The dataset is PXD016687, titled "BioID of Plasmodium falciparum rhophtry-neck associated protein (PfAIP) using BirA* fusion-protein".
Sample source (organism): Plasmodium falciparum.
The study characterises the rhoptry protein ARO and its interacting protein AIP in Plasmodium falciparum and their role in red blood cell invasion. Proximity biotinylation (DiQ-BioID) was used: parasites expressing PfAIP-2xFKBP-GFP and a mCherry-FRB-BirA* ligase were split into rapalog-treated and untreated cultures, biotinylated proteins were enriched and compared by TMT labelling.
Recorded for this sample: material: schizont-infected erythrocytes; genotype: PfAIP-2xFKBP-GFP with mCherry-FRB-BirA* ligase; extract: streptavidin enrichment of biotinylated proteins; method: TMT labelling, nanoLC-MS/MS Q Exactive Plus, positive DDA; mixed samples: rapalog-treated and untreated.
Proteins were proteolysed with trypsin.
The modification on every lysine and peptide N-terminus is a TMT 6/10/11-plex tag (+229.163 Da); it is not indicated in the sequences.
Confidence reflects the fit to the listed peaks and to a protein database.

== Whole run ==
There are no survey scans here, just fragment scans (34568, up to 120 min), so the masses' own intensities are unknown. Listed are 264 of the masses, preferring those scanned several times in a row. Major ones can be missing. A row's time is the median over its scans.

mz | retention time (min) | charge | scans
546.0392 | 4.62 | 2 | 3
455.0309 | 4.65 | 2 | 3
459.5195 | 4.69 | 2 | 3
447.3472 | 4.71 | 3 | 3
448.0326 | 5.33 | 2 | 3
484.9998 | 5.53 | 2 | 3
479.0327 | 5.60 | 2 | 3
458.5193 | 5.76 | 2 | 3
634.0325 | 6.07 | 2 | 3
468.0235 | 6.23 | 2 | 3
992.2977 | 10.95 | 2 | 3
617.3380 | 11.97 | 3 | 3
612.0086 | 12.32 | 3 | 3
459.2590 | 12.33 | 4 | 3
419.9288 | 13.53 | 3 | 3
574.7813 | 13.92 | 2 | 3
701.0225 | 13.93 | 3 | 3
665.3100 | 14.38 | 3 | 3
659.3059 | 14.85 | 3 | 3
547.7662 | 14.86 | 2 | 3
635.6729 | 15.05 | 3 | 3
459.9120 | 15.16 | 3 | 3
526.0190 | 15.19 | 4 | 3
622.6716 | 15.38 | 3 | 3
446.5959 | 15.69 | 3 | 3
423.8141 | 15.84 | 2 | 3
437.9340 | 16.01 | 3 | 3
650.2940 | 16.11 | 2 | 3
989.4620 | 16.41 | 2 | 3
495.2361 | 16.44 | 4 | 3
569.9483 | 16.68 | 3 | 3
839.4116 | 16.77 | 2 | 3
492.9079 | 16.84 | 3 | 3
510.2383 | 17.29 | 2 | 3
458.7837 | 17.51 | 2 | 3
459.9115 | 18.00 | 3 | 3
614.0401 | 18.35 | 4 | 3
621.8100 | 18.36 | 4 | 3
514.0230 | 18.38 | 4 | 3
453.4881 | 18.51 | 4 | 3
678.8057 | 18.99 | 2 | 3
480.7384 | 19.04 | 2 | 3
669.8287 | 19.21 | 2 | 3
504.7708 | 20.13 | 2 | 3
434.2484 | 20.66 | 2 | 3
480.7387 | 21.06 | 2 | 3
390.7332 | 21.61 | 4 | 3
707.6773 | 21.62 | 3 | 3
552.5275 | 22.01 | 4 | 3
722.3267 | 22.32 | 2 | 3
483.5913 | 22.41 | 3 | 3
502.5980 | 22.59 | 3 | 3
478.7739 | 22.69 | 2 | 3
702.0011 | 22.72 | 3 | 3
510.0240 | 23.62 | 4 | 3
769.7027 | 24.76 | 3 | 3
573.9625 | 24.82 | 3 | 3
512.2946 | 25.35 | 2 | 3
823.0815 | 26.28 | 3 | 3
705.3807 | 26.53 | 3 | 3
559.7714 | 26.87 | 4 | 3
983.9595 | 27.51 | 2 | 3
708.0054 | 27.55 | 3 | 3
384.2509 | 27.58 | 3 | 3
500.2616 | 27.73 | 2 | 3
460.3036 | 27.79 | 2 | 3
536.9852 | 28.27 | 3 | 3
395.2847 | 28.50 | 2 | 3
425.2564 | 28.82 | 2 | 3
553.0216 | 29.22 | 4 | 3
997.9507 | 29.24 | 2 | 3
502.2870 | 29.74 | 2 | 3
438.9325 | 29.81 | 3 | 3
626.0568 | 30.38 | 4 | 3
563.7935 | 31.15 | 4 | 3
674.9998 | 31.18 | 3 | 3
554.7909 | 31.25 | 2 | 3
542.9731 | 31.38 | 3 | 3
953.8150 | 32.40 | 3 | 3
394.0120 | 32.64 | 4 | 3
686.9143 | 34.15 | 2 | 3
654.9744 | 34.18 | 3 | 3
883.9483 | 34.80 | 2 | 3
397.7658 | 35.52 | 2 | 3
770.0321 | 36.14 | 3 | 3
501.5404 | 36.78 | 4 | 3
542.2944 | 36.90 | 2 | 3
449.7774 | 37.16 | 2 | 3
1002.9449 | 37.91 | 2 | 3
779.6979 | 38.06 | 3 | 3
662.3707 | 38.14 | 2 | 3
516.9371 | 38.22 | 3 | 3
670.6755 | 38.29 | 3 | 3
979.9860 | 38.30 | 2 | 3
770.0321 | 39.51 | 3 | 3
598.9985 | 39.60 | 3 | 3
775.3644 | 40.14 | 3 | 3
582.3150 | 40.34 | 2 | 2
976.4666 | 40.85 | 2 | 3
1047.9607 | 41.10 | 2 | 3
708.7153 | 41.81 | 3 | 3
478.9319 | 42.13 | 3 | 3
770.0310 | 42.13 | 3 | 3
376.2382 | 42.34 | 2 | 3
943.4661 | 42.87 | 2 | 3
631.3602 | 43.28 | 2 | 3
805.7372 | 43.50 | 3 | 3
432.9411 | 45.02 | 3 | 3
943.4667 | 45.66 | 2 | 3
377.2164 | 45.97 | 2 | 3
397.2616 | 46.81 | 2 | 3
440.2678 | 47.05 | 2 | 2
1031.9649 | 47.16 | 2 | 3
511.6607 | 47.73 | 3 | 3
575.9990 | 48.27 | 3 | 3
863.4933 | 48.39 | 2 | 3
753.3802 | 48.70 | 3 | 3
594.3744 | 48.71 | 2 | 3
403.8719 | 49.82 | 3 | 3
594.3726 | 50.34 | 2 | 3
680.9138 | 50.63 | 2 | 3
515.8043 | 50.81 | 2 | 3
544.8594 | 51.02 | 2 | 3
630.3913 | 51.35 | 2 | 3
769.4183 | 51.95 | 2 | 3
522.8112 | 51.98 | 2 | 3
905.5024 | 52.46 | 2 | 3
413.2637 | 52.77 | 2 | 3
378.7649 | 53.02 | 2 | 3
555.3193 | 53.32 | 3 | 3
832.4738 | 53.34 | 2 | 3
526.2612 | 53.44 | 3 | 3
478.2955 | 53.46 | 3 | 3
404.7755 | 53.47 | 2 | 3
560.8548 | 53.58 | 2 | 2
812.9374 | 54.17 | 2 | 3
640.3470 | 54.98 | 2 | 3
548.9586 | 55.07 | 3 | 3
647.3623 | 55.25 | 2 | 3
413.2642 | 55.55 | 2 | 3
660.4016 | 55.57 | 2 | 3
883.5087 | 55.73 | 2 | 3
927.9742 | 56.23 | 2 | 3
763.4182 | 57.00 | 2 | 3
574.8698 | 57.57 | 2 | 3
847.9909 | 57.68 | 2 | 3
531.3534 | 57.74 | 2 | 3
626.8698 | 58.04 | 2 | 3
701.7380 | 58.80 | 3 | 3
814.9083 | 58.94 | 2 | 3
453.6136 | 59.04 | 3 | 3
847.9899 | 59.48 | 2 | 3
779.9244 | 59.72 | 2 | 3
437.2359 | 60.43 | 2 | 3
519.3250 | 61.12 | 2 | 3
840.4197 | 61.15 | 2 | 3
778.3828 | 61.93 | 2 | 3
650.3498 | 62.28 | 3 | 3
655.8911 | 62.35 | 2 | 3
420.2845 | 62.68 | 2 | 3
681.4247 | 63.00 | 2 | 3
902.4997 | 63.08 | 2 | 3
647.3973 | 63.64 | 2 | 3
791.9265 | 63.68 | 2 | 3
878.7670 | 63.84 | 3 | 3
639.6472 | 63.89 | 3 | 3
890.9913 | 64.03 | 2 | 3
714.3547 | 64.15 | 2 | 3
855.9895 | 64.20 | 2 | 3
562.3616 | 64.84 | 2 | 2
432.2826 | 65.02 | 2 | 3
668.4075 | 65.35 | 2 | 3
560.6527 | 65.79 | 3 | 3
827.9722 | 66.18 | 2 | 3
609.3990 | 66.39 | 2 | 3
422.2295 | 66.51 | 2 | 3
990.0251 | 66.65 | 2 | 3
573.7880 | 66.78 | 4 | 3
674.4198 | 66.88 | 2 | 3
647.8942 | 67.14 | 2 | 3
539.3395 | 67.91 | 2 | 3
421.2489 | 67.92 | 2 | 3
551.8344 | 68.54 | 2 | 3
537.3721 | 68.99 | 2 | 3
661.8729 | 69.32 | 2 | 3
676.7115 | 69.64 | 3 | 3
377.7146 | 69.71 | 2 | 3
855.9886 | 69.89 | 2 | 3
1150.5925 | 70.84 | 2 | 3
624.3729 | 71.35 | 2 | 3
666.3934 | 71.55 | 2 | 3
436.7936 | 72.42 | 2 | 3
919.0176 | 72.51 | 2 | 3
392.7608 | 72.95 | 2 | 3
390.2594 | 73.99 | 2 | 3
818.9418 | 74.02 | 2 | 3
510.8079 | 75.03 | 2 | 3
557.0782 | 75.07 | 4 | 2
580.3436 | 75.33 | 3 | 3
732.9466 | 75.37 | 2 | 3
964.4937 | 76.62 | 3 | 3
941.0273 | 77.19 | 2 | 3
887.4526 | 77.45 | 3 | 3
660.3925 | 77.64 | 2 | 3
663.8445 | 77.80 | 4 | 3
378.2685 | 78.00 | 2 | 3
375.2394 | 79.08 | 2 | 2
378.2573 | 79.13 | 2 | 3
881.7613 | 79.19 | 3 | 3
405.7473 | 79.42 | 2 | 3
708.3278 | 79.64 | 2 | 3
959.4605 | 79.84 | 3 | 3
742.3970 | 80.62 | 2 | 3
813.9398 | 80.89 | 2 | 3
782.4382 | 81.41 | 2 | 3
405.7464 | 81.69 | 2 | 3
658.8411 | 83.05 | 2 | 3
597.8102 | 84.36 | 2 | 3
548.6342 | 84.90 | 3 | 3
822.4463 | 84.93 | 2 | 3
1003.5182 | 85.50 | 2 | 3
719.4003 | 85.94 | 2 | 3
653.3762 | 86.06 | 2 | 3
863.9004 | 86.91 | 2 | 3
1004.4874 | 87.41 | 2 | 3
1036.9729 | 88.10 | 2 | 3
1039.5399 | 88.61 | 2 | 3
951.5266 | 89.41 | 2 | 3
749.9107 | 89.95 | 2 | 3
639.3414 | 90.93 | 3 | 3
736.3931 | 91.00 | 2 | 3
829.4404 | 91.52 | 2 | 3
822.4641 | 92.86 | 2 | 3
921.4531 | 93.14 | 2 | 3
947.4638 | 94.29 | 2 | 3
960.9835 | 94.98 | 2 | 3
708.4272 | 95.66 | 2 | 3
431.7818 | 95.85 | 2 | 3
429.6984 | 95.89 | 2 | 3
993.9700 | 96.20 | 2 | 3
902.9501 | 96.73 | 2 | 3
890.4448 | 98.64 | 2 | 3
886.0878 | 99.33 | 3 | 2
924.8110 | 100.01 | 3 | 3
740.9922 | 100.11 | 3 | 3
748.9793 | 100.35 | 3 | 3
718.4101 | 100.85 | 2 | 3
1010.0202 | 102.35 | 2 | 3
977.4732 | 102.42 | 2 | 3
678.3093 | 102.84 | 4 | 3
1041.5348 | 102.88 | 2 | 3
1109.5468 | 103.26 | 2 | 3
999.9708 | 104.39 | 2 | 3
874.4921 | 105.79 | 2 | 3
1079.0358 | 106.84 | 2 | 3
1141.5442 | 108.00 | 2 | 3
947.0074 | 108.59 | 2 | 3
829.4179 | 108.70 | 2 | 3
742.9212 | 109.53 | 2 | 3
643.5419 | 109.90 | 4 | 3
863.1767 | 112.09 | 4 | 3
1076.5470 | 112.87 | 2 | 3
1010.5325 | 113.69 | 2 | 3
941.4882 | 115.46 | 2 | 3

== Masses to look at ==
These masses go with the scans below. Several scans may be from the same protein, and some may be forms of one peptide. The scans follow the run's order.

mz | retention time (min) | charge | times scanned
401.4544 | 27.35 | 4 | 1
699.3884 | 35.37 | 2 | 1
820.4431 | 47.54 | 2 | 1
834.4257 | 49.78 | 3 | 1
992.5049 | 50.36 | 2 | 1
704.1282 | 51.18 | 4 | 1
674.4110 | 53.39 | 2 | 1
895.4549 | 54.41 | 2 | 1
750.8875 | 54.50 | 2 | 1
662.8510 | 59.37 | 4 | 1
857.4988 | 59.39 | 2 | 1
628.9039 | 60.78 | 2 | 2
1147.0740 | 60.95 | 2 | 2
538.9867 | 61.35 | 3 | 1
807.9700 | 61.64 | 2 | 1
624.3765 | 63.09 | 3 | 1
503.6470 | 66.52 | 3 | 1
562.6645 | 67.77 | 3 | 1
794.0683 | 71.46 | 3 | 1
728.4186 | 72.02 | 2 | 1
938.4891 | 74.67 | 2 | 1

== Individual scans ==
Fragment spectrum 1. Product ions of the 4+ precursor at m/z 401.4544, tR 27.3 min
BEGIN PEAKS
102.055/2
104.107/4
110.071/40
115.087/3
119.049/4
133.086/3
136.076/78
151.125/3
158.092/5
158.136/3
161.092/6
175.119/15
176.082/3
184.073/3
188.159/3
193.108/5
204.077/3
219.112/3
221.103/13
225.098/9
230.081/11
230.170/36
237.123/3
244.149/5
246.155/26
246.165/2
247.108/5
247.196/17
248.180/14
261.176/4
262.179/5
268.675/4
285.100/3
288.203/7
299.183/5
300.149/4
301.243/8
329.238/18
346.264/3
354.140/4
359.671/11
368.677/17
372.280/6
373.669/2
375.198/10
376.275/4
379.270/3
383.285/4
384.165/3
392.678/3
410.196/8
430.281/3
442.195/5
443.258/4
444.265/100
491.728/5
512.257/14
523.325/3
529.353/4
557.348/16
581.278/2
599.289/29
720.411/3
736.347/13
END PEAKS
Candidates:
- VDIYM[Oxidation]HSHEAR (0.99)
Identified fragments: 175.119 is y1, 246.155 is y2, 375.198 is y3, 512.257 is y4, 599.289 is y5, 300.149 is y5(2+), 736.347 is y6, 368.677 is y6(2+), 442.195 is y7(2+), 329.238 is b1, 444.265 is b2, 557.348 is b3, 720.411 is b4, 158.092 is y1-NH3, 581.278 is y5-H2O, 359.671 is y6-H2O(2+), 410.196 is y7-CH4SO(2+), 301.243 is a1, 529.353 is a3, 225.098 is int(HS), 285.100 is int(M[Oxidation]H), 354.140 is int(SHE), 102.055 is immonium E, 110.071 is immonium H, 136.076 is immonium Y, 230.170 is whole tag

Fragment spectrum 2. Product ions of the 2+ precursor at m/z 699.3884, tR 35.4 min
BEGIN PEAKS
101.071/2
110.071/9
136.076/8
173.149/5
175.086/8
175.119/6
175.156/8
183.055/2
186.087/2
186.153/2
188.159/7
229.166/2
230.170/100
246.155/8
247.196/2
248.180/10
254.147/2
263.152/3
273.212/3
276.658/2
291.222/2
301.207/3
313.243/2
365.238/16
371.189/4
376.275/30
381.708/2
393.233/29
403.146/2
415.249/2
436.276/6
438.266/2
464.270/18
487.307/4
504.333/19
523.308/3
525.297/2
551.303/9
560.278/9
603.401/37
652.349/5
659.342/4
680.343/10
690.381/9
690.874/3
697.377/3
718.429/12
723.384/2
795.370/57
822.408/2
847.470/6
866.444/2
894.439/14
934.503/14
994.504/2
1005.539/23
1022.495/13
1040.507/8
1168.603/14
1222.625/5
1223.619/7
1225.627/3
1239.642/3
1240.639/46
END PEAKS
Candidates:
- YASEDVQK (0.99)
Identified fragments: 376.275 is y1, 504.333 is y2, 603.401 is y3, 718.429 is y4, 847.470 is y5, 934.503 is y6, 1005.539 is y7, 393.233 is b1, 464.270 is b2, 551.303 is b3, 680.343 is b4, 795.370 is b5, 894.439 is b6, 1022.495 is b7, 487.307 is y2-NH3, 365.238 is a1, 436.276 is a2, 523.308 is a3, 652.349 is a4, 866.444 is a6, 994.504 is a7, 690.381 is p-H2O(2+), 690.874 is p-NH3(2+), 403.146 is int(ASED), 101.071 is immonium Q, 136.076 is immonium Y, 230.170 is whole tag

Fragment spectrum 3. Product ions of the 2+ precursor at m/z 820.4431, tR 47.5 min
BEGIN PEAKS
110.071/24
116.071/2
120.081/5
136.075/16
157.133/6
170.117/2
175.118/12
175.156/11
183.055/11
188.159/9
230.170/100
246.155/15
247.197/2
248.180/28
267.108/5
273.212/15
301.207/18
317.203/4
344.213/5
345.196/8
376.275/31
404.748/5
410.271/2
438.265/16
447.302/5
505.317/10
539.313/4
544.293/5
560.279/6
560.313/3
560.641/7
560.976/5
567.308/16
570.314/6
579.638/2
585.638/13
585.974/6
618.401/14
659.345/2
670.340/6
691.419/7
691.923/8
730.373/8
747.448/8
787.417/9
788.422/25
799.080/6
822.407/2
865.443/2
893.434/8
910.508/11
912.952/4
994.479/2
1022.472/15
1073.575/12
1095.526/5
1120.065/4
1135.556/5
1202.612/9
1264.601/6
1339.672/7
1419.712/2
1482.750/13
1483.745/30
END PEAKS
Candidates:
- AHEYYEIEK (0.99)
Identified fragments: 376.275 is y1, 505.317 is y2, 618.401 is y3, 747.448 is y4, 910.508 is y5, 1073.575 is y6, 1202.612 is y7, 1339.672 is y8, 670.340 is y8(2+), 301.207 is b1, 438.265 is b2, 567.308 is b3, 730.373 is b4, 893.434 is b5, 1022.472 is b6, 1135.556 is b7, 1264.601 is b8, 273.212 is a1, 410.271 is a2, 539.313 is a3, 865.443 is a5, 994.479 is a6, 110.071 is immonium H, 136.075 is immonium Y, 230.170 is whole tag

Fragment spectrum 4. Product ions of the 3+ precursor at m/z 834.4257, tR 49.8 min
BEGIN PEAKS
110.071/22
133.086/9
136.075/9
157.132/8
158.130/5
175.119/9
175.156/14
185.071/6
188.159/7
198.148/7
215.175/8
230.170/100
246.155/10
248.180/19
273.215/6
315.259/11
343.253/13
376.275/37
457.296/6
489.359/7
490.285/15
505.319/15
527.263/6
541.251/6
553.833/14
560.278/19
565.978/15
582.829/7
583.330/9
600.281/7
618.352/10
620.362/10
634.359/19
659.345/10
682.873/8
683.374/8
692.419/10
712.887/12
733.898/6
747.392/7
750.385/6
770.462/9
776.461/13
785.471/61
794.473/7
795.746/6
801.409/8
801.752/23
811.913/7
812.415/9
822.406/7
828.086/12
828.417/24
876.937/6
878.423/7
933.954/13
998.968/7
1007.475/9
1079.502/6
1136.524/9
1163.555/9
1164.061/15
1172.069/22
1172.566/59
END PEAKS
Candidates:
- INYKEEEEEEDEEK via the M+1 peak (0.99)
Identified fragments: 376.275 is y1, 505.319 is y2, 634.359 is y3, 878.423 is y5, 1007.475 is y6, 1136.524 is y7, 1079.502 is y13(2+), 343.253 is b1, 457.296 is b2, 620.362 is b3, 553.833 is b5(2+), 618.352 is b6(2+), 682.873 is b7(2+), 747.392 is b8(2+), 811.913 is b9(2+), 933.954 is b11(2+), 315.259 is a1, 828.086 is p-H2O(3+), 828.417 is p-NH3(3+), 136.075 is immonium Y, 230.170 is whole tag, 683.374 is b7(2+) isotope, 812.415 is b9(2+) isotope

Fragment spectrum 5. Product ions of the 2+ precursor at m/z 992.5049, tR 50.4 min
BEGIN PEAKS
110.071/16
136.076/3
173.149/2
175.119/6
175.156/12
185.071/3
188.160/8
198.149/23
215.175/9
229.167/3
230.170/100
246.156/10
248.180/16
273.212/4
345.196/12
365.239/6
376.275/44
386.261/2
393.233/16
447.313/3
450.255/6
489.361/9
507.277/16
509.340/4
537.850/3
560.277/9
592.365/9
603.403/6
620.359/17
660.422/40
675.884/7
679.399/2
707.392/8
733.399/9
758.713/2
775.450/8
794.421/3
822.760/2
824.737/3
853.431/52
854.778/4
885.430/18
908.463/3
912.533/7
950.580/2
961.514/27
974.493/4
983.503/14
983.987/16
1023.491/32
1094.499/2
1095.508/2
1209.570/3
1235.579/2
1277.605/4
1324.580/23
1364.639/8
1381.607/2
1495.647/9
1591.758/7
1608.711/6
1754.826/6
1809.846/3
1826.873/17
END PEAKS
Candidates:
- YGGISSNDGEDGNIK (0.99)
Identified fragments: 376.275 is y1, 489.361 is y2, 603.403 is y3, 660.422 is y4, 775.450 is y5, 961.514 is y7, 1277.605 is y10, 1364.639 is y11, 1591.758 is y14, 393.233 is b1, 450.255 is b2, 507.277 is b3, 620.359 is b4, 707.392 is b5, 794.421 is b6, 908.463 is b7, 1023.491 is b8, 1209.570 is b10, 1324.580 is b11, 1381.607 is b12, 1495.647 is b13, 1608.711 is b14, 365.239 is a1, 592.365 is a4, 679.399 is a5, 983.503 is p-H2O(2+), 983.987 is p-NH3(2+), 136.076 is immonium Y, 230.170 is whole tag

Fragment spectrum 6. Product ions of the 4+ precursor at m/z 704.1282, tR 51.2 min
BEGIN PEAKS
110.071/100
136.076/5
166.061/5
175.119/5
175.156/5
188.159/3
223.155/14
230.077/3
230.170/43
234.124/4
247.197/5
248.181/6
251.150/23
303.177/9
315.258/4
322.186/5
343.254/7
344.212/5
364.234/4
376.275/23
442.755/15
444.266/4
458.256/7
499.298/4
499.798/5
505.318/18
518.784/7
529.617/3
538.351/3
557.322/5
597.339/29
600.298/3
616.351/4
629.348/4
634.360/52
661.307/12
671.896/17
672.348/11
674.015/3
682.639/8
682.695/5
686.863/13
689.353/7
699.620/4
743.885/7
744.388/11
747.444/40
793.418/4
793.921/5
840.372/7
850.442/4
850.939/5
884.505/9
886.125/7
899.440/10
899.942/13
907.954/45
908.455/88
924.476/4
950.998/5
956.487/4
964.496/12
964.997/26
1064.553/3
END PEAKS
Candidates:
- NNVDNNKDNVNDLHIEEK via the M+2 peak (0.99)
Identified fragments: 376.275 is y1, 505.318 is y2, 634.360 is y3, 747.444 is y4, 884.505 is y5, 442.755 is y5(2+), 499.298 is y6(2+), 344.212 is b1, 458.256 is b2, 557.322 is b3, 672.348 is b4, 629.348 is b7(2+), 686.863 is b8(2+), 743.885 is b9(2+), 793.418 is b10(2+), 850.442 is b11(2+), 907.954 is b12(2+), 964.496 is b13(2+), 616.351 is y3-H2O, 899.440 is b12-NH3(2+), 223.155 is int(LH-CO), 230.077 is int(DN), 251.150 is int(LH), 364.234 is int(LHI), 110.071 is immonium H, 230.170 is whole tag, 499.798 is y6(2+) isotope, 744.388 is b9(2+) isotope, 793.921 is b10(2+) isotope, 850.939 is b11(2+) isotope, 899.942 is b12-NH3(2+) isotope, 908.455 is b12(2+) isotope, 964.997 is b13(2+) isotope

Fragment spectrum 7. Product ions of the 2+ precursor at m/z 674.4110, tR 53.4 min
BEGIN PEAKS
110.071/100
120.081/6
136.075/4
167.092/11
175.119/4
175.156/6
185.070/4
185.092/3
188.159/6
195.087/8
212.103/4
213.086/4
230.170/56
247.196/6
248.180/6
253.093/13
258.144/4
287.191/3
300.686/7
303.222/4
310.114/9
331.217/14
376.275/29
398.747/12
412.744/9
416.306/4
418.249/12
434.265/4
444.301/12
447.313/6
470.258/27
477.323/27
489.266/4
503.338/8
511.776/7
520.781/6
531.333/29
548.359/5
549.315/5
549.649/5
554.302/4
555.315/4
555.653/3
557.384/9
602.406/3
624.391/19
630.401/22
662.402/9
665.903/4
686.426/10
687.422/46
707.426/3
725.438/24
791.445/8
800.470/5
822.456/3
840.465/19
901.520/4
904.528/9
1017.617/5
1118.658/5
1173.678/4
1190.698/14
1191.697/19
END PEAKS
Candidates:
- TILENTAK (0.90)
Identified fragments: 376.275 is y1, 447.313 is y2, 548.359 is y3, 662.402 is y4, 791.445 is y5, 904.528 is y6, 1017.617 is y7, 331.217 is b1, 444.301 is b2, 557.384 is b3, 686.426 is b4, 800.470 is b5, 901.520 is b6, 531.333 is y3-NH3, 303.222 is a1, 416.306 is a2, 665.903 is p-NH3(2+), 470.258 is int(ILEN), 230.170 is whole tag

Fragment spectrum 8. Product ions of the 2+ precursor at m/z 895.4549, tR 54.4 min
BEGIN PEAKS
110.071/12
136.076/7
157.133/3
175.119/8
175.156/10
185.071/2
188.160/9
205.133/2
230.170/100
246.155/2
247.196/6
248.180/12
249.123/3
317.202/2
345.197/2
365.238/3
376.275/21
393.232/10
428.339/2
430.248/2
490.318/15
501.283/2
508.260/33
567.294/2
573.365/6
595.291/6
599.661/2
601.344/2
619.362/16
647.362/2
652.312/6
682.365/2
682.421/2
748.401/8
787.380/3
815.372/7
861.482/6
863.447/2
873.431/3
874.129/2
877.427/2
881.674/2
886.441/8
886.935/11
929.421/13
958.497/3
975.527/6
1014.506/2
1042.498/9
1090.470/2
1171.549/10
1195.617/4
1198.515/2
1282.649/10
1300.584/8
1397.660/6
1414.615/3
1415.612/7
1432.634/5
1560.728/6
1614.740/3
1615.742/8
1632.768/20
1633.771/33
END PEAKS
Candidates:
- YDSGYNLEENK (0.99)
Identified fragments: 376.275 is y1, 490.318 is y2, 619.362 is y3, 748.401 is y4, 861.482 is y5, 975.527 is y6, 1195.617 is y8, 1282.649 is y9, 1397.660 is y10, 393.232 is b1, 508.260 is b2, 595.291 is b3, 652.312 is b4, 815.372 is b5, 929.421 is b6, 1042.498 is b7, 1171.549 is b8, 1300.584 is b9, 1414.615 is b10, 601.344 is y3-H2O, 958.497 is y6-NH3, 365.238 is a1, 567.294 is a3, 787.380 is a5, 1014.506 is a7, 886.441 is p-H2O(2+), 886.935 is p-NH3(2+), 136.076 is immonium Y, 230.170 is whole tag

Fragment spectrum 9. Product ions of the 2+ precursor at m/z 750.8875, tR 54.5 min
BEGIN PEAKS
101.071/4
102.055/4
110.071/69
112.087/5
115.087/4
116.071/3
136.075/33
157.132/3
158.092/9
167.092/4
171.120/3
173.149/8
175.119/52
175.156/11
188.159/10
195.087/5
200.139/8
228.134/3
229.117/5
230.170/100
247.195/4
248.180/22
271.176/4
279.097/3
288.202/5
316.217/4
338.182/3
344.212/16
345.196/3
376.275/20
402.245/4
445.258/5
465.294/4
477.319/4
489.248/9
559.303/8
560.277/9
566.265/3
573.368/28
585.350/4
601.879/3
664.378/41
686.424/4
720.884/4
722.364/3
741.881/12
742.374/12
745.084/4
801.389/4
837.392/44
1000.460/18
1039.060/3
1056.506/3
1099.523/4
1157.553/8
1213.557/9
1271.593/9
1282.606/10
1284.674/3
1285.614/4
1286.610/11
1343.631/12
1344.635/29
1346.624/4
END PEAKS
Candidates:
- NTNYDYVNIR (0.99)
Identified fragments: 175.119 is y1, 288.202 is y2, 402.245 is y3, 664.378 is y5, 1056.506 is y8, 1157.553 is y9, 344.212 is b1, 445.258 is b2, 559.303 is b3, 722.364 is b4, 837.392 is b5, 1000.460 is b6, 1099.523 is b7, 1213.557 is b8, 158.092 is y1-NH3, 271.176 is y2-NH3, 316.217 is a1, 741.881 is p-H2O(2+), 742.374 is p-NH3(2+), 112.087 is immonium R-NH3, 136.075 is immonium Y, 230.170 is whole tag

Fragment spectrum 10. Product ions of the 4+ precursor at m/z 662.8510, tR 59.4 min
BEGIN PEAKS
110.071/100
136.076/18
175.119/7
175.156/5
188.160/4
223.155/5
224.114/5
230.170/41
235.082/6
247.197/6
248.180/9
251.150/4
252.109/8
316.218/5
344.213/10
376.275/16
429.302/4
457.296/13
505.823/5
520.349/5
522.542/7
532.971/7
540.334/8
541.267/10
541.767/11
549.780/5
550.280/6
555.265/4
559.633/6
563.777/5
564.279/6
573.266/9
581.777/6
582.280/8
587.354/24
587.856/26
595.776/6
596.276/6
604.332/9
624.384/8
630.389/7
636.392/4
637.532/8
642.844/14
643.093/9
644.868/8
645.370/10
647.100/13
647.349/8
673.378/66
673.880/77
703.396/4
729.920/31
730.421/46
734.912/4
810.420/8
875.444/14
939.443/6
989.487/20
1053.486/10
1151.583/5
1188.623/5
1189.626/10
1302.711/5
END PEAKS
Candidates:
- NLM[Oxidation]YGDNHLGDYNYKK (0.99)
Identified fragments: 376.275 is y1, 505.823 is y4(2+), 587.354 is y5(2+), 644.868 is y6(2+), 673.378 is y7(2+), 729.920 is y8(2+), 344.213 is b1, 457.296 is b2, 604.332 is b3, 939.443 is b6, 1053.486 is b7, 595.776 is b8(2+), 540.334 is b3-CH4SO, 703.396 is b4-CH4SO, 875.444 is b6-CH4SO, 989.487 is b7-CH4SO, 316.218 is a1, 429.302 is a2, 110.071 is immonium H, 136.076 is immonium Y, 230.170 is whole tag, 587.856 is y5(2+) isotope, 596.276 is b8(2+) isotope, 645.370 is y6(2+) isotope, 673.880 is y7(2+) isotope, 730.421 is y8(2+) isotope

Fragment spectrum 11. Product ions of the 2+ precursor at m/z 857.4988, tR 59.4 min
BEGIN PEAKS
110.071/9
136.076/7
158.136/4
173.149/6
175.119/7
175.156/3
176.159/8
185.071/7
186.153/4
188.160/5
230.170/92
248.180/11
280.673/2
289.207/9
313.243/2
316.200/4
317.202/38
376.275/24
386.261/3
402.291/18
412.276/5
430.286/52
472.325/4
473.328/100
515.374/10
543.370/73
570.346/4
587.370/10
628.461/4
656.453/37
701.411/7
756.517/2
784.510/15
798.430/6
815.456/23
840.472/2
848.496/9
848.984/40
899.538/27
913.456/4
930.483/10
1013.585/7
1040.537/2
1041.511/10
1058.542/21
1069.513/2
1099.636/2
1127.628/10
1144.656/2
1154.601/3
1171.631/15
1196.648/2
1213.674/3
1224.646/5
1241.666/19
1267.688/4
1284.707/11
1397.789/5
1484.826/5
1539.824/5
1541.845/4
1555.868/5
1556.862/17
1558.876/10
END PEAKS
Candidates:
- SILIQDNNNPK (0.99)
Identified fragments: 376.275 is y1, 473.328 is y2, 587.370 is y3, 701.411 is y4, 815.456 is y5, 930.483 is y6, 1058.542 is y7, 1171.631 is y8, 1284.707 is y9, 1397.789 is y10, 317.202 is b1, 430.286 is b2, 543.370 is b3, 656.453 is b4, 784.510 is b5, 899.538 is b6, 1013.585 is b7, 1127.628 is b8, 1241.666 is b9, 570.346 is y3-NH3, 798.430 is y5-NH3, 913.456 is y6-NH3, 1040.537 is y7-H2O, 1041.511 is y7-NH3, 1154.601 is y8-NH3, 1267.688 is y9-NH3, 412.276 is b2-H2O, 1224.646 is b9-NH3, 289.207 is a1, 402.291 is a2, 515.374 is a3, 628.461 is a4, 756.517 is a5, 1099.636 is a8, 1213.674 is a9, 848.496 is p-H2O(2+), 848.984 is p-NH3(2+), 230.170 is whole tag

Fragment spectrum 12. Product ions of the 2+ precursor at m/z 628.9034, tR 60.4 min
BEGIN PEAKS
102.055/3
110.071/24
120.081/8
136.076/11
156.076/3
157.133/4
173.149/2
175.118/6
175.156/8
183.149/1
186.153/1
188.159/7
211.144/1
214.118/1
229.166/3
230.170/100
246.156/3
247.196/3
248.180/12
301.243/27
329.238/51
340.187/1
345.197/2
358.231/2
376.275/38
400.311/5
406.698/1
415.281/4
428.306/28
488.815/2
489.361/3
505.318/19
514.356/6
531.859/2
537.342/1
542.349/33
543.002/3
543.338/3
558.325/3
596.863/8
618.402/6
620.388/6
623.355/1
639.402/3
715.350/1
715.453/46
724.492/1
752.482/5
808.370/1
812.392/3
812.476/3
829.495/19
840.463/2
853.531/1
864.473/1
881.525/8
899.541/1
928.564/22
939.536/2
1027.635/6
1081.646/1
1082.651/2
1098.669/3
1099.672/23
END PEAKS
Candidates:
- VVNPIEK (0.90)
Identified fragments: 376.275 is y1, 505.318 is y2, 618.402 is y3, 715.453 is y4, 358.231 is y4(2+), 829.495 is y5, 928.564 is y6, 329.238 is b1, 428.306 is b2, 542.349 is b3, 639.402 is b4, 752.482 is b5, 881.525 is b6, 812.476 is y5-NH3, 301.243 is a1, 400.311 is a2, 514.356 is a3, 724.492 is a5, 853.531 is a6, 620.388 is p-NH3(2+), 183.149 is int(PI-CO), 211.144 is int(PI), 214.118 is int(VN), 340.187 is int(PIE), 102.055 is immonium E, 230.170 is whole tag

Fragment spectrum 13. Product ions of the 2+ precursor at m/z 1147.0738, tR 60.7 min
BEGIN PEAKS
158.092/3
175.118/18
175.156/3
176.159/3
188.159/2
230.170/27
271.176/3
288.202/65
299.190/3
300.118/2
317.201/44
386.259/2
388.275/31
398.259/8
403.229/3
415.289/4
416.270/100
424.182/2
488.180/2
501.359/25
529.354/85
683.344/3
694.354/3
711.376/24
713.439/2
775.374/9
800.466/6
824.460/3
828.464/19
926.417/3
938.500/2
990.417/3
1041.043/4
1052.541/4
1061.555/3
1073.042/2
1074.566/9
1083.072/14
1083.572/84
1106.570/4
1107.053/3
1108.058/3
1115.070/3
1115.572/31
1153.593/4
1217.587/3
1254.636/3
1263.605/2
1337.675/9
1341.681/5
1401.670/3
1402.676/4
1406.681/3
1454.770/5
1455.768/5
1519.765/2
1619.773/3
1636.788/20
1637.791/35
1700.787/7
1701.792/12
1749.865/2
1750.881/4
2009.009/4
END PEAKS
Candidates:
- SVIPSDM[Oxidation]TTNNIPM[Oxidation]QDIR (0.99)
Identified fragments: 175.118 is y1, 288.202 is y2, 403.229 is y3, 775.374 is y6, 1217.587 is y10, 317.201 is b1, 416.270 is b2, 529.354 is b3, 713.439 is b5, 828.464 is b6, 158.092 is y1-NH3, 271.176 is y2-NH3, 711.376 is y6-CH4SO, 824.460 is y7-CH4SO, 938.500 is y8-CH4SO, 1052.541 is y9-CH4SO, 1153.593 is y10-CH4SO, 1254.636 is y11-CH4SO, 1401.670 is y12-CH4SO, 1700.787 is y15-CH4SO, 398.259 is b2-H2O, 1341.681 is b11-CH4SO, 1454.770 is b12-CH4SO, 388.275 is a2, 501.359 is a3, 800.466 is a6, 1115.070 is p-CH4SO(2+), 300.118 is int(PSD), 488.180 is int(PM[Oxidation]QD), 230.170 is whole tag, 1402.676 is y12-CH4SO isotope, 1455.768 is b12-CH4SO isotope, 1701.792 is y15-CH4SO isotope

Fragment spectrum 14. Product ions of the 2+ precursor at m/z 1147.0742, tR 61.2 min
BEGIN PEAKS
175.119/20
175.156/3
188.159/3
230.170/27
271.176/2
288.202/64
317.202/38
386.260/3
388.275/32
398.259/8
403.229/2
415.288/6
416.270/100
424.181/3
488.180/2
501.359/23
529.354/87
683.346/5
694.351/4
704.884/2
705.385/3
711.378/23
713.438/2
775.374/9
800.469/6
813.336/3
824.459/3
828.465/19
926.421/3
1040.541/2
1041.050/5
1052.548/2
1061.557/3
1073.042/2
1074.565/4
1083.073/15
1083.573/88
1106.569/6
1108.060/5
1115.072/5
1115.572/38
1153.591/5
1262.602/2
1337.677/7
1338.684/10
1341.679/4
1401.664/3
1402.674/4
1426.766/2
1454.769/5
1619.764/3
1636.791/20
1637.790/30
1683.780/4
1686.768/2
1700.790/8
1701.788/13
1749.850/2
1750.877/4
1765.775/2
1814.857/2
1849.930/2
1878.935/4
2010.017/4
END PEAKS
Same precursor as scan 13. Recurring here: that scan's b2, b3, b5, b6, y1, y2, y3 and y6.
Candidates:
- SVIPSDM[Oxidation]TTNNIPM[Oxidation]QDIR (0.99)
Identified fragments: 175.119 is y1, 288.202 is y2, 403.229 is y3, 775.374 is y6, 317.202 is b1, 416.270 is b2, 529.354 is b3, 713.438 is b5, 828.465 is b6, 271.176 is y2-NH3, 711.378 is y6-CH4SO, 824.459 is y7-CH4SO, 1052.548 is y9-CH4SO, 1153.591 is y10-CH4SO, 1700.790 is y15-CH4SO, 398.259 is b2-H2O, 1341.679 is b11-CH4SO, 1454.769 is b12-CH4SO, 388.275 is a2, 501.359 is a3, 800.469 is a6, 1115.072 is p-CH4SO(2+), 488.180 is int(PM[Oxidation]QD), 230.170 is whole tag, 1701.788 is y15-CH4SO isotope

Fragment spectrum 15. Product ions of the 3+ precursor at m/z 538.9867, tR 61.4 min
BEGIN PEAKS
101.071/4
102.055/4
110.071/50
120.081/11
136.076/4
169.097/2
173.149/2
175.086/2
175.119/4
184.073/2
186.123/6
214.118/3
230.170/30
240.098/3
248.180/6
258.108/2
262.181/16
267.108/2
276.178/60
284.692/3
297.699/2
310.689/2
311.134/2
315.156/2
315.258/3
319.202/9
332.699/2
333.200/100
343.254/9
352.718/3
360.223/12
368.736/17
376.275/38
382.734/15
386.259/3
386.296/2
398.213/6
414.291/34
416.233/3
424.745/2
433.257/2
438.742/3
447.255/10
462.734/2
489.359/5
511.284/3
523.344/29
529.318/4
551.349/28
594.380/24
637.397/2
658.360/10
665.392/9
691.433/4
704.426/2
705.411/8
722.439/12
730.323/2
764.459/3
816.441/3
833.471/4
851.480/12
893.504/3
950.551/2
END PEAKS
Candidates:
- IAHNVEQAFK (0.99)
Identified fragments: 376.275 is y1, 523.344 is y2, 594.380 is y3, 722.439 is y4, 851.480 is y5, 950.551 is y6, 343.254 is b1, 414.291 is b2, 551.349 is b3, 276.178 is b3(2+), 665.392 is b4, 333.200 is b4(2+), 764.459 is b5, 382.734 is b5(2+), 893.504 is b6, 447.255 is b6(2+), 511.284 is b7(2+), 704.426 is y4-H2O, 705.411 is y4-NH3, 833.471 is y5-H2O, 438.742 is b6-NH3(2+), 315.258 is a1, 386.296 is a2, 637.397 is a4, 186.123 is int(NV-CO), 214.118 is int(NV), 240.098 is int(EQ-H2O), 258.108 is int(EQ), 101.071 is immonium Q, 102.055 is immonium E, 110.071 is immonium H, 120.081 is immonium F, 230.170 is whole tag

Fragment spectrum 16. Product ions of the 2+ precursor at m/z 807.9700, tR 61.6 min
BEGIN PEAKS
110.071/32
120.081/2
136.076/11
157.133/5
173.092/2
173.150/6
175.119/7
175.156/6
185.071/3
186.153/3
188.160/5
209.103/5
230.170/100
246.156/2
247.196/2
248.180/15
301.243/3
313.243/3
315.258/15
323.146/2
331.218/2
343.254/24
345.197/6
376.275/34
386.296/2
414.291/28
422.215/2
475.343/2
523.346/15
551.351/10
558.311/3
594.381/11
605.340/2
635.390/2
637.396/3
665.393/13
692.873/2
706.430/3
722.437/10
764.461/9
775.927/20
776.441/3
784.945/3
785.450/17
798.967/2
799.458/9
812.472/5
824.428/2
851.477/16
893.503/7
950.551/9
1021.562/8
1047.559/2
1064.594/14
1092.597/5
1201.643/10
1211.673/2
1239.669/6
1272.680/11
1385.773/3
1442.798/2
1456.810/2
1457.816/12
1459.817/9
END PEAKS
Same neutral mass as scan 15, in a different charge state and at about the same time. Recurring here: that scan's b5, b6, y1, y2, y3, y4, y5 and y6.
Candidates:
- IAHNVEQAFK (0.99)
Identified fragments: 376.275 is y1, 523.346 is y2, 594.381 is y3, 722.437 is y4, 851.477 is y5, 950.551 is y6, 1064.594 is y7, 1201.643 is y8, 1272.680 is y9, 343.254 is b1, 414.291 is b2, 551.351 is b3, 665.393 is b4, 764.461 is b5, 893.503 is b6, 1021.562 is b7, 1092.597 is b8, 1239.669 is b9, 1047.559 is y7-NH3, 315.258 is a1, 386.296 is a2, 637.396 is a4, 1211.673 is a9, 798.967 is p-H2O(2+), 799.458 is p-NH3(2+), 209.103 is int(AH), 323.146 is int(AHN), 422.215 is int(AHNV), 110.071 is immonium H, 120.081 is immonium F, 230.170 is whole tag

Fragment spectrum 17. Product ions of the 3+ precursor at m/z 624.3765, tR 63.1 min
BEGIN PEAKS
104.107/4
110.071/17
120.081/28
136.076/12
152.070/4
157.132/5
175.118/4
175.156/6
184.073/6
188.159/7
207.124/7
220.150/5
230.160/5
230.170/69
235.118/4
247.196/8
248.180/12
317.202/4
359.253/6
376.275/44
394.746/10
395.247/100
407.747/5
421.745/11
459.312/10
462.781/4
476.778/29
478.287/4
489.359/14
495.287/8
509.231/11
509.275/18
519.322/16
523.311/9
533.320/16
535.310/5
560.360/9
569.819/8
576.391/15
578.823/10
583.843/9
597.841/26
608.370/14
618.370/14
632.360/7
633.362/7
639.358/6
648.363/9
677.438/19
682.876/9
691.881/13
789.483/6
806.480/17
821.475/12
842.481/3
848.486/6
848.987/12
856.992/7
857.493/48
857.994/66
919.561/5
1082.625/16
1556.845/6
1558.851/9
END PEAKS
Candidates:
- SKDYINSLNK via the M+2 peak (0.90)
Identified fragments: 376.275 is y1, 317.202 is b1, 789.483 is b3, 395.247 is b3(2+), 476.778 is b4(2+), 533.320 is b5(2+), 359.253 is y1-NH3, 136.076 is immonium Y, 230.170 is whole tag

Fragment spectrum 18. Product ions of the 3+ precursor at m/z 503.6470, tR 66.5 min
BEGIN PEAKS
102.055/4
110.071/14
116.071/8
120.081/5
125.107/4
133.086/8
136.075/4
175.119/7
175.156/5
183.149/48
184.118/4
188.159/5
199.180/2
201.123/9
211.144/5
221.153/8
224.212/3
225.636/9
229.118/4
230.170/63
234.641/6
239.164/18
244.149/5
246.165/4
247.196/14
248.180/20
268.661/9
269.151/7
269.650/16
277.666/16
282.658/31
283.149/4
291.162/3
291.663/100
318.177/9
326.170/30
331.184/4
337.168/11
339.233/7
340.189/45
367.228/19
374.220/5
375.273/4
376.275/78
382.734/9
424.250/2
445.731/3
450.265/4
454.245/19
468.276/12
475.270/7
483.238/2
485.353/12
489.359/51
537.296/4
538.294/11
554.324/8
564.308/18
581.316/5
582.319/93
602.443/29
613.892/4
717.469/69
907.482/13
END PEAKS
Candidates:
- HTNPIDIIK (0.99)
Identified fragments: 376.275 is y1, 489.359 is y2, 602.443 is y3, 717.469 is y4, 367.228 is b1, 184.118 is b1(2+), 468.276 is b2, 234.641 is b2(2+), 582.319 is b3, 291.663 is b3(2+), 340.189 is b4(2+), 907.482 is b6, 454.245 is b6(2+), 450.265 is b2-H2O, 225.636 is b2-H2O(2+), 564.308 is b3-H2O, 282.658 is b3-H2O(2+), 283.149 is b3-NH3(2+), 331.184 is b4-H2O(2+), 445.731 is b6-NH3(2+), 339.233 is a1, 554.324 is a3, 183.149 is int(PI-CO), 201.123 is int(ID-CO), 211.144 is int(PI), 229.118 is int(ID), 326.170 is int(PID), 110.071 is immonium H, 230.170 is whole tag

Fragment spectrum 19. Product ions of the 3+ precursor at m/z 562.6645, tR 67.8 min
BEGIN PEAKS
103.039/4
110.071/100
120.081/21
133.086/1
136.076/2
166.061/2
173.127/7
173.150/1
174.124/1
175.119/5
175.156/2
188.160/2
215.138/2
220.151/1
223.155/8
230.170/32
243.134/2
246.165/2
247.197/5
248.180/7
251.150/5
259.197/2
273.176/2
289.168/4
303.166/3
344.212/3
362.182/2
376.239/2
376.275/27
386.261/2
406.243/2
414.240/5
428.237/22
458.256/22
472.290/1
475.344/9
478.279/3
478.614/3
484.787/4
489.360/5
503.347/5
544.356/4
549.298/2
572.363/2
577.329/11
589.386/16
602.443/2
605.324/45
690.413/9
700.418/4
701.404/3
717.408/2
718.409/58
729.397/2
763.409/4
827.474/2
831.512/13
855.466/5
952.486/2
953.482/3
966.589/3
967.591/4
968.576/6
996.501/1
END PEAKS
Candidates:
- NNFIHIENVK (0.99)
Identified fragments: 376.275 is y1, 475.344 is y2, 589.386 is y3, 831.512 is y5, 968.576 is y6, 344.212 is b1, 458.256 is b2, 605.324 is b3, 718.409 is b4, 855.466 is b5, 428.237 is b5(2+), 549.298 is b7(2+), 572.363 is y3-NH3, 700.418 is y4-H2O, 701.404 is y4-NH3, 577.329 is a3, 690.413 is a4, 827.474 is a5, 215.138 is int(IE-CO), 223.155 is int(IH-CO), 243.134 is int(IE), 251.150 is int(IH), 110.071 is immonium H, 120.081 is immonium F, 230.170 is whole tag

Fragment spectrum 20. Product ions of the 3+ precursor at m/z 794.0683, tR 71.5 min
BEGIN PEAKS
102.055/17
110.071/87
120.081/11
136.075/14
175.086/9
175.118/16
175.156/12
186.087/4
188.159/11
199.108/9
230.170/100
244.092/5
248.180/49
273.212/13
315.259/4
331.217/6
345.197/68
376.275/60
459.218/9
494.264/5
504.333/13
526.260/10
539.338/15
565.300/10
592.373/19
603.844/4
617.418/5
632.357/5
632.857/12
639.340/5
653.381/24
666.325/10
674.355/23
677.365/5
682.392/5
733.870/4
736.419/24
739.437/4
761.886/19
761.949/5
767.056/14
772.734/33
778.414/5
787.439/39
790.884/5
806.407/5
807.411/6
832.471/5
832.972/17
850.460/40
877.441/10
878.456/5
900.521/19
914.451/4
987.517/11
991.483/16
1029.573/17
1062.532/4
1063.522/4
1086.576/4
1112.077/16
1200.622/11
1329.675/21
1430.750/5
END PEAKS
Candidates:
- N[Deamidated]SLELLEGNEHNM[Oxidation]NYK (0.99)
Identified fragments: 376.275 is y1, 539.338 is y2, 653.381 is y3, 914.451 is y5, 526.260 is y6(2+), 345.197 is b1, 674.355 is b4, 787.439 is b5, 900.521 is b6, 1029.573 is b7, 1086.576 is b8, 1200.622 is b9, 1329.675 is b10, 733.870 is b11(2+), 790.884 is b12(2+), 736.419 is y4-CH4SO, 850.460 is y5-CH4SO, 987.517 is y6-CH4SO, 494.264 is y6-CH4SO(2+), 772.734 is p-CH4SO(3+), 244.092 is int(NE), 102.055 is immonium E, 110.071 is immonium H, 136.075 is immonium Y, 230.170 is whole tag

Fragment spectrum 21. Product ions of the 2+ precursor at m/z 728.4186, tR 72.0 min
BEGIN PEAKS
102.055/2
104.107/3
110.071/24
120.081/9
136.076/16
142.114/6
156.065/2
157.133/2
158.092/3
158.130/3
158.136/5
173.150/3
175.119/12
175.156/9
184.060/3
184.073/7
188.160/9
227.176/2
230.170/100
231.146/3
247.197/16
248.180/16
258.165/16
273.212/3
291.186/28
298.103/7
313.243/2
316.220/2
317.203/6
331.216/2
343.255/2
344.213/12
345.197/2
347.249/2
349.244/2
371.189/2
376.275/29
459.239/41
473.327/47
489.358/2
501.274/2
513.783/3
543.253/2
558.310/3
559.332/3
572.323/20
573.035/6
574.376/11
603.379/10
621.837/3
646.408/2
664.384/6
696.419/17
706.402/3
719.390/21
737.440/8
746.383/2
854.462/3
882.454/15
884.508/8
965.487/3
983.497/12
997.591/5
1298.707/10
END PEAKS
Candidates:
- NDIFYTPK (0.99)
Identified fragments: 376.275 is y1, 473.327 is y2, 574.376 is y3, 737.440 is y4, 884.508 is y5, 997.591 is y6, 344.213 is b1, 459.239 is b2, 572.323 is b3, 719.390 is b4, 882.454 is b5, 983.497 is b6, 965.487 is b6-H2O, 316.220 is a1, 854.462 is a5, 120.081 is immonium F, 136.076 is immonium Y, 230.170 is whole tag

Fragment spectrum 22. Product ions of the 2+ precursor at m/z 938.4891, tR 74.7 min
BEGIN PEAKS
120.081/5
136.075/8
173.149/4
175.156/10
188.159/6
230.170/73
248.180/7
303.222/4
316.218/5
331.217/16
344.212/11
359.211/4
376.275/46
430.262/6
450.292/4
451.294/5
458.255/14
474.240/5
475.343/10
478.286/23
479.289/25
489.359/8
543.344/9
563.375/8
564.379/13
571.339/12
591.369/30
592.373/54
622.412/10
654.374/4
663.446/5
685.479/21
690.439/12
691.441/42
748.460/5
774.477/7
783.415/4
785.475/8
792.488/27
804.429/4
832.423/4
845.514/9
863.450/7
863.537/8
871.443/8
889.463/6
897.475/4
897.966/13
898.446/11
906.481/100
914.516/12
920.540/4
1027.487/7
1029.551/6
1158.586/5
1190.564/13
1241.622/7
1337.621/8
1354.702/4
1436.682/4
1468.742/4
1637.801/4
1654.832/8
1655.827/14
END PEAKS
Candidates:
- NNLM[Oxidation]EDEYFVK (0.90)
Identified fragments: 376.275 is y1, 475.343 is y2, 622.412 is y3, 785.475 is y4, 914.516 is y5, 1029.551 is y6, 1158.586 is y7, 344.212 is b1, 458.255 is b2, 571.339 is b3, 1241.622 is y8-CH4SO, 1354.702 is y9-CH4SO, 1468.742 is y10-CH4SO, 654.374 is b4-CH4SO, 783.415 is b5-CH4SO, 898.446 is b6-CH4SO, 1027.487 is b7-CH4SO, 1337.621 is b9-CH4SO, 1436.682 is b10-CH4SO, 316.218 is a1, 430.262 is a2, 543.344 is a3, 906.481 is p-CH4SO(2+), 120.081 is immonium F, 136.075 is immonium Y, 230.170 is whole tag

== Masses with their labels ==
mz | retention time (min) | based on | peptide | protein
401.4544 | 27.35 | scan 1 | VDIYM[Oxidation]HSHEAR | Protein transport protein SEC7, putative (Q8IL42)
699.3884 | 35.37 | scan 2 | YASEDVQK | rab1b
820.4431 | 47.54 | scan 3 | AHEYYEIEK | Tripartite motif protein, putative (Q8IEN6)
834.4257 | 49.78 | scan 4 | INYKEEEEEEDEEK via the M+1 peak | Protein transport protein SEC7, putative (Q8IL42)
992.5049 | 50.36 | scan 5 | YGGISSNDGEDGNIK | Protein transport protein SEC7, putative (Q8IL42)
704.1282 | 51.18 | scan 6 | NNVDNNKDNVNDLHIEEK via the M+2 peak | Protein transport protein SEC7, putative (Q8IL42)
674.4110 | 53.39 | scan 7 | TILENTAK | Suppressor of forked domain-containing protein (Q8I3K0)
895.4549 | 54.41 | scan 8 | YDSGYNLEENK | Suppressor of forked domain-containing protein (Q8I3K0)
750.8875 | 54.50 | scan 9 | NTNYDYVNIR | Regulator of chromosome condensation-PP1-interacting protein (Q8I2V4)
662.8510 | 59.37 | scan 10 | NLM[Oxidation]YGDNHLGDYNYKK | Protein CINCH (Q9U0K8)
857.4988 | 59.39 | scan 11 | SILIQDNNNPK | Coronin (Q8I4S2)
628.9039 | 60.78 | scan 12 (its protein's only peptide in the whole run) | VVNPIEK | Phosphopantothenoylcysteine decarboxylase, putative (Q8IAZ8) (rests on one peptide)
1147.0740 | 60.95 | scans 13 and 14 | SVIPSDM[Oxidation]TTNNIPM[Oxidation]QDIR | Protein CINCH (Q9U0K8)
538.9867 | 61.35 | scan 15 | IAHNVEQAFK | rab1b
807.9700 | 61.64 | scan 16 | IAHNVEQAFK | rab1b
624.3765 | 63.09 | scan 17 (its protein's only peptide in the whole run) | SKDYINSLNK via the M+2 peak | Uncharacterized protein (C0H4N9) (rests on one peptide)
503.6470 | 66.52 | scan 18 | HTNPIDIIK | Tripartite motif protein, putative (Q8IEN6)
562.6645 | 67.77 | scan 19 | NNFIHIENVK | Regulator of chromosome condensation-PP1-interacting protein (Q8I2V4)
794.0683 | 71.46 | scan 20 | N[Deamidated]SLELLEGNEHNM[Oxidation]NYK | WD repeat-containing protein, putative (Q8I5D0)
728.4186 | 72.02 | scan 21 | NDIFYTPK | Protein CINCH (Q9U0K8)
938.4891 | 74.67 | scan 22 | NNLM[Oxidation]EDEYFVK | Protein transport protein SEC7, putative (Q8IL42)

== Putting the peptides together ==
- Scans 1, 4, 5, 6 and 22: 5 peptides of Protein transport protein SEC7, putative (PF3D7_1442900, Q8IL42). These scans cover residues 1226-1236, 1402-1419, 2159-2169, 2419-2432 and 2832-2846 of its 3384 residues.
- Scans 2, 15 and 16: 2 peptides of Putative GTPase (rab1b, Q9BHN1). These scans cover residues 109-116 and 154-163 of its 200 residues.
- Scans 3 and 18: 2 peptides of Tripartite motif protein, putative (PF3D7_1307900, Q8IEN6). These scans cover residues 304-312 and 815-823 of its 886 residues.
- Scans 7 and 8: 2 peptides of Suppressor of forked domain-containing protein (PF3D7_0526500, Q8I3K0). These scans cover residues 533-540 and 994-1004 of its 1384 residues.
- Scans 9 and 19: 2 peptides of Regulator of chromosome condensation-PP1-interacting protein (PF3D7_0919900, Q8I2V4). These scans cover residues 1404-1413 and 1476-1485 of its 3381 residues.
- Scans 10, 13, 14 and 21: 3 peptides of Protein CINCH (PF3D7_0407800, Q9U0K8). These scans cover residues 433-450, 571-586 and 1360-1367 of its 1960 residues.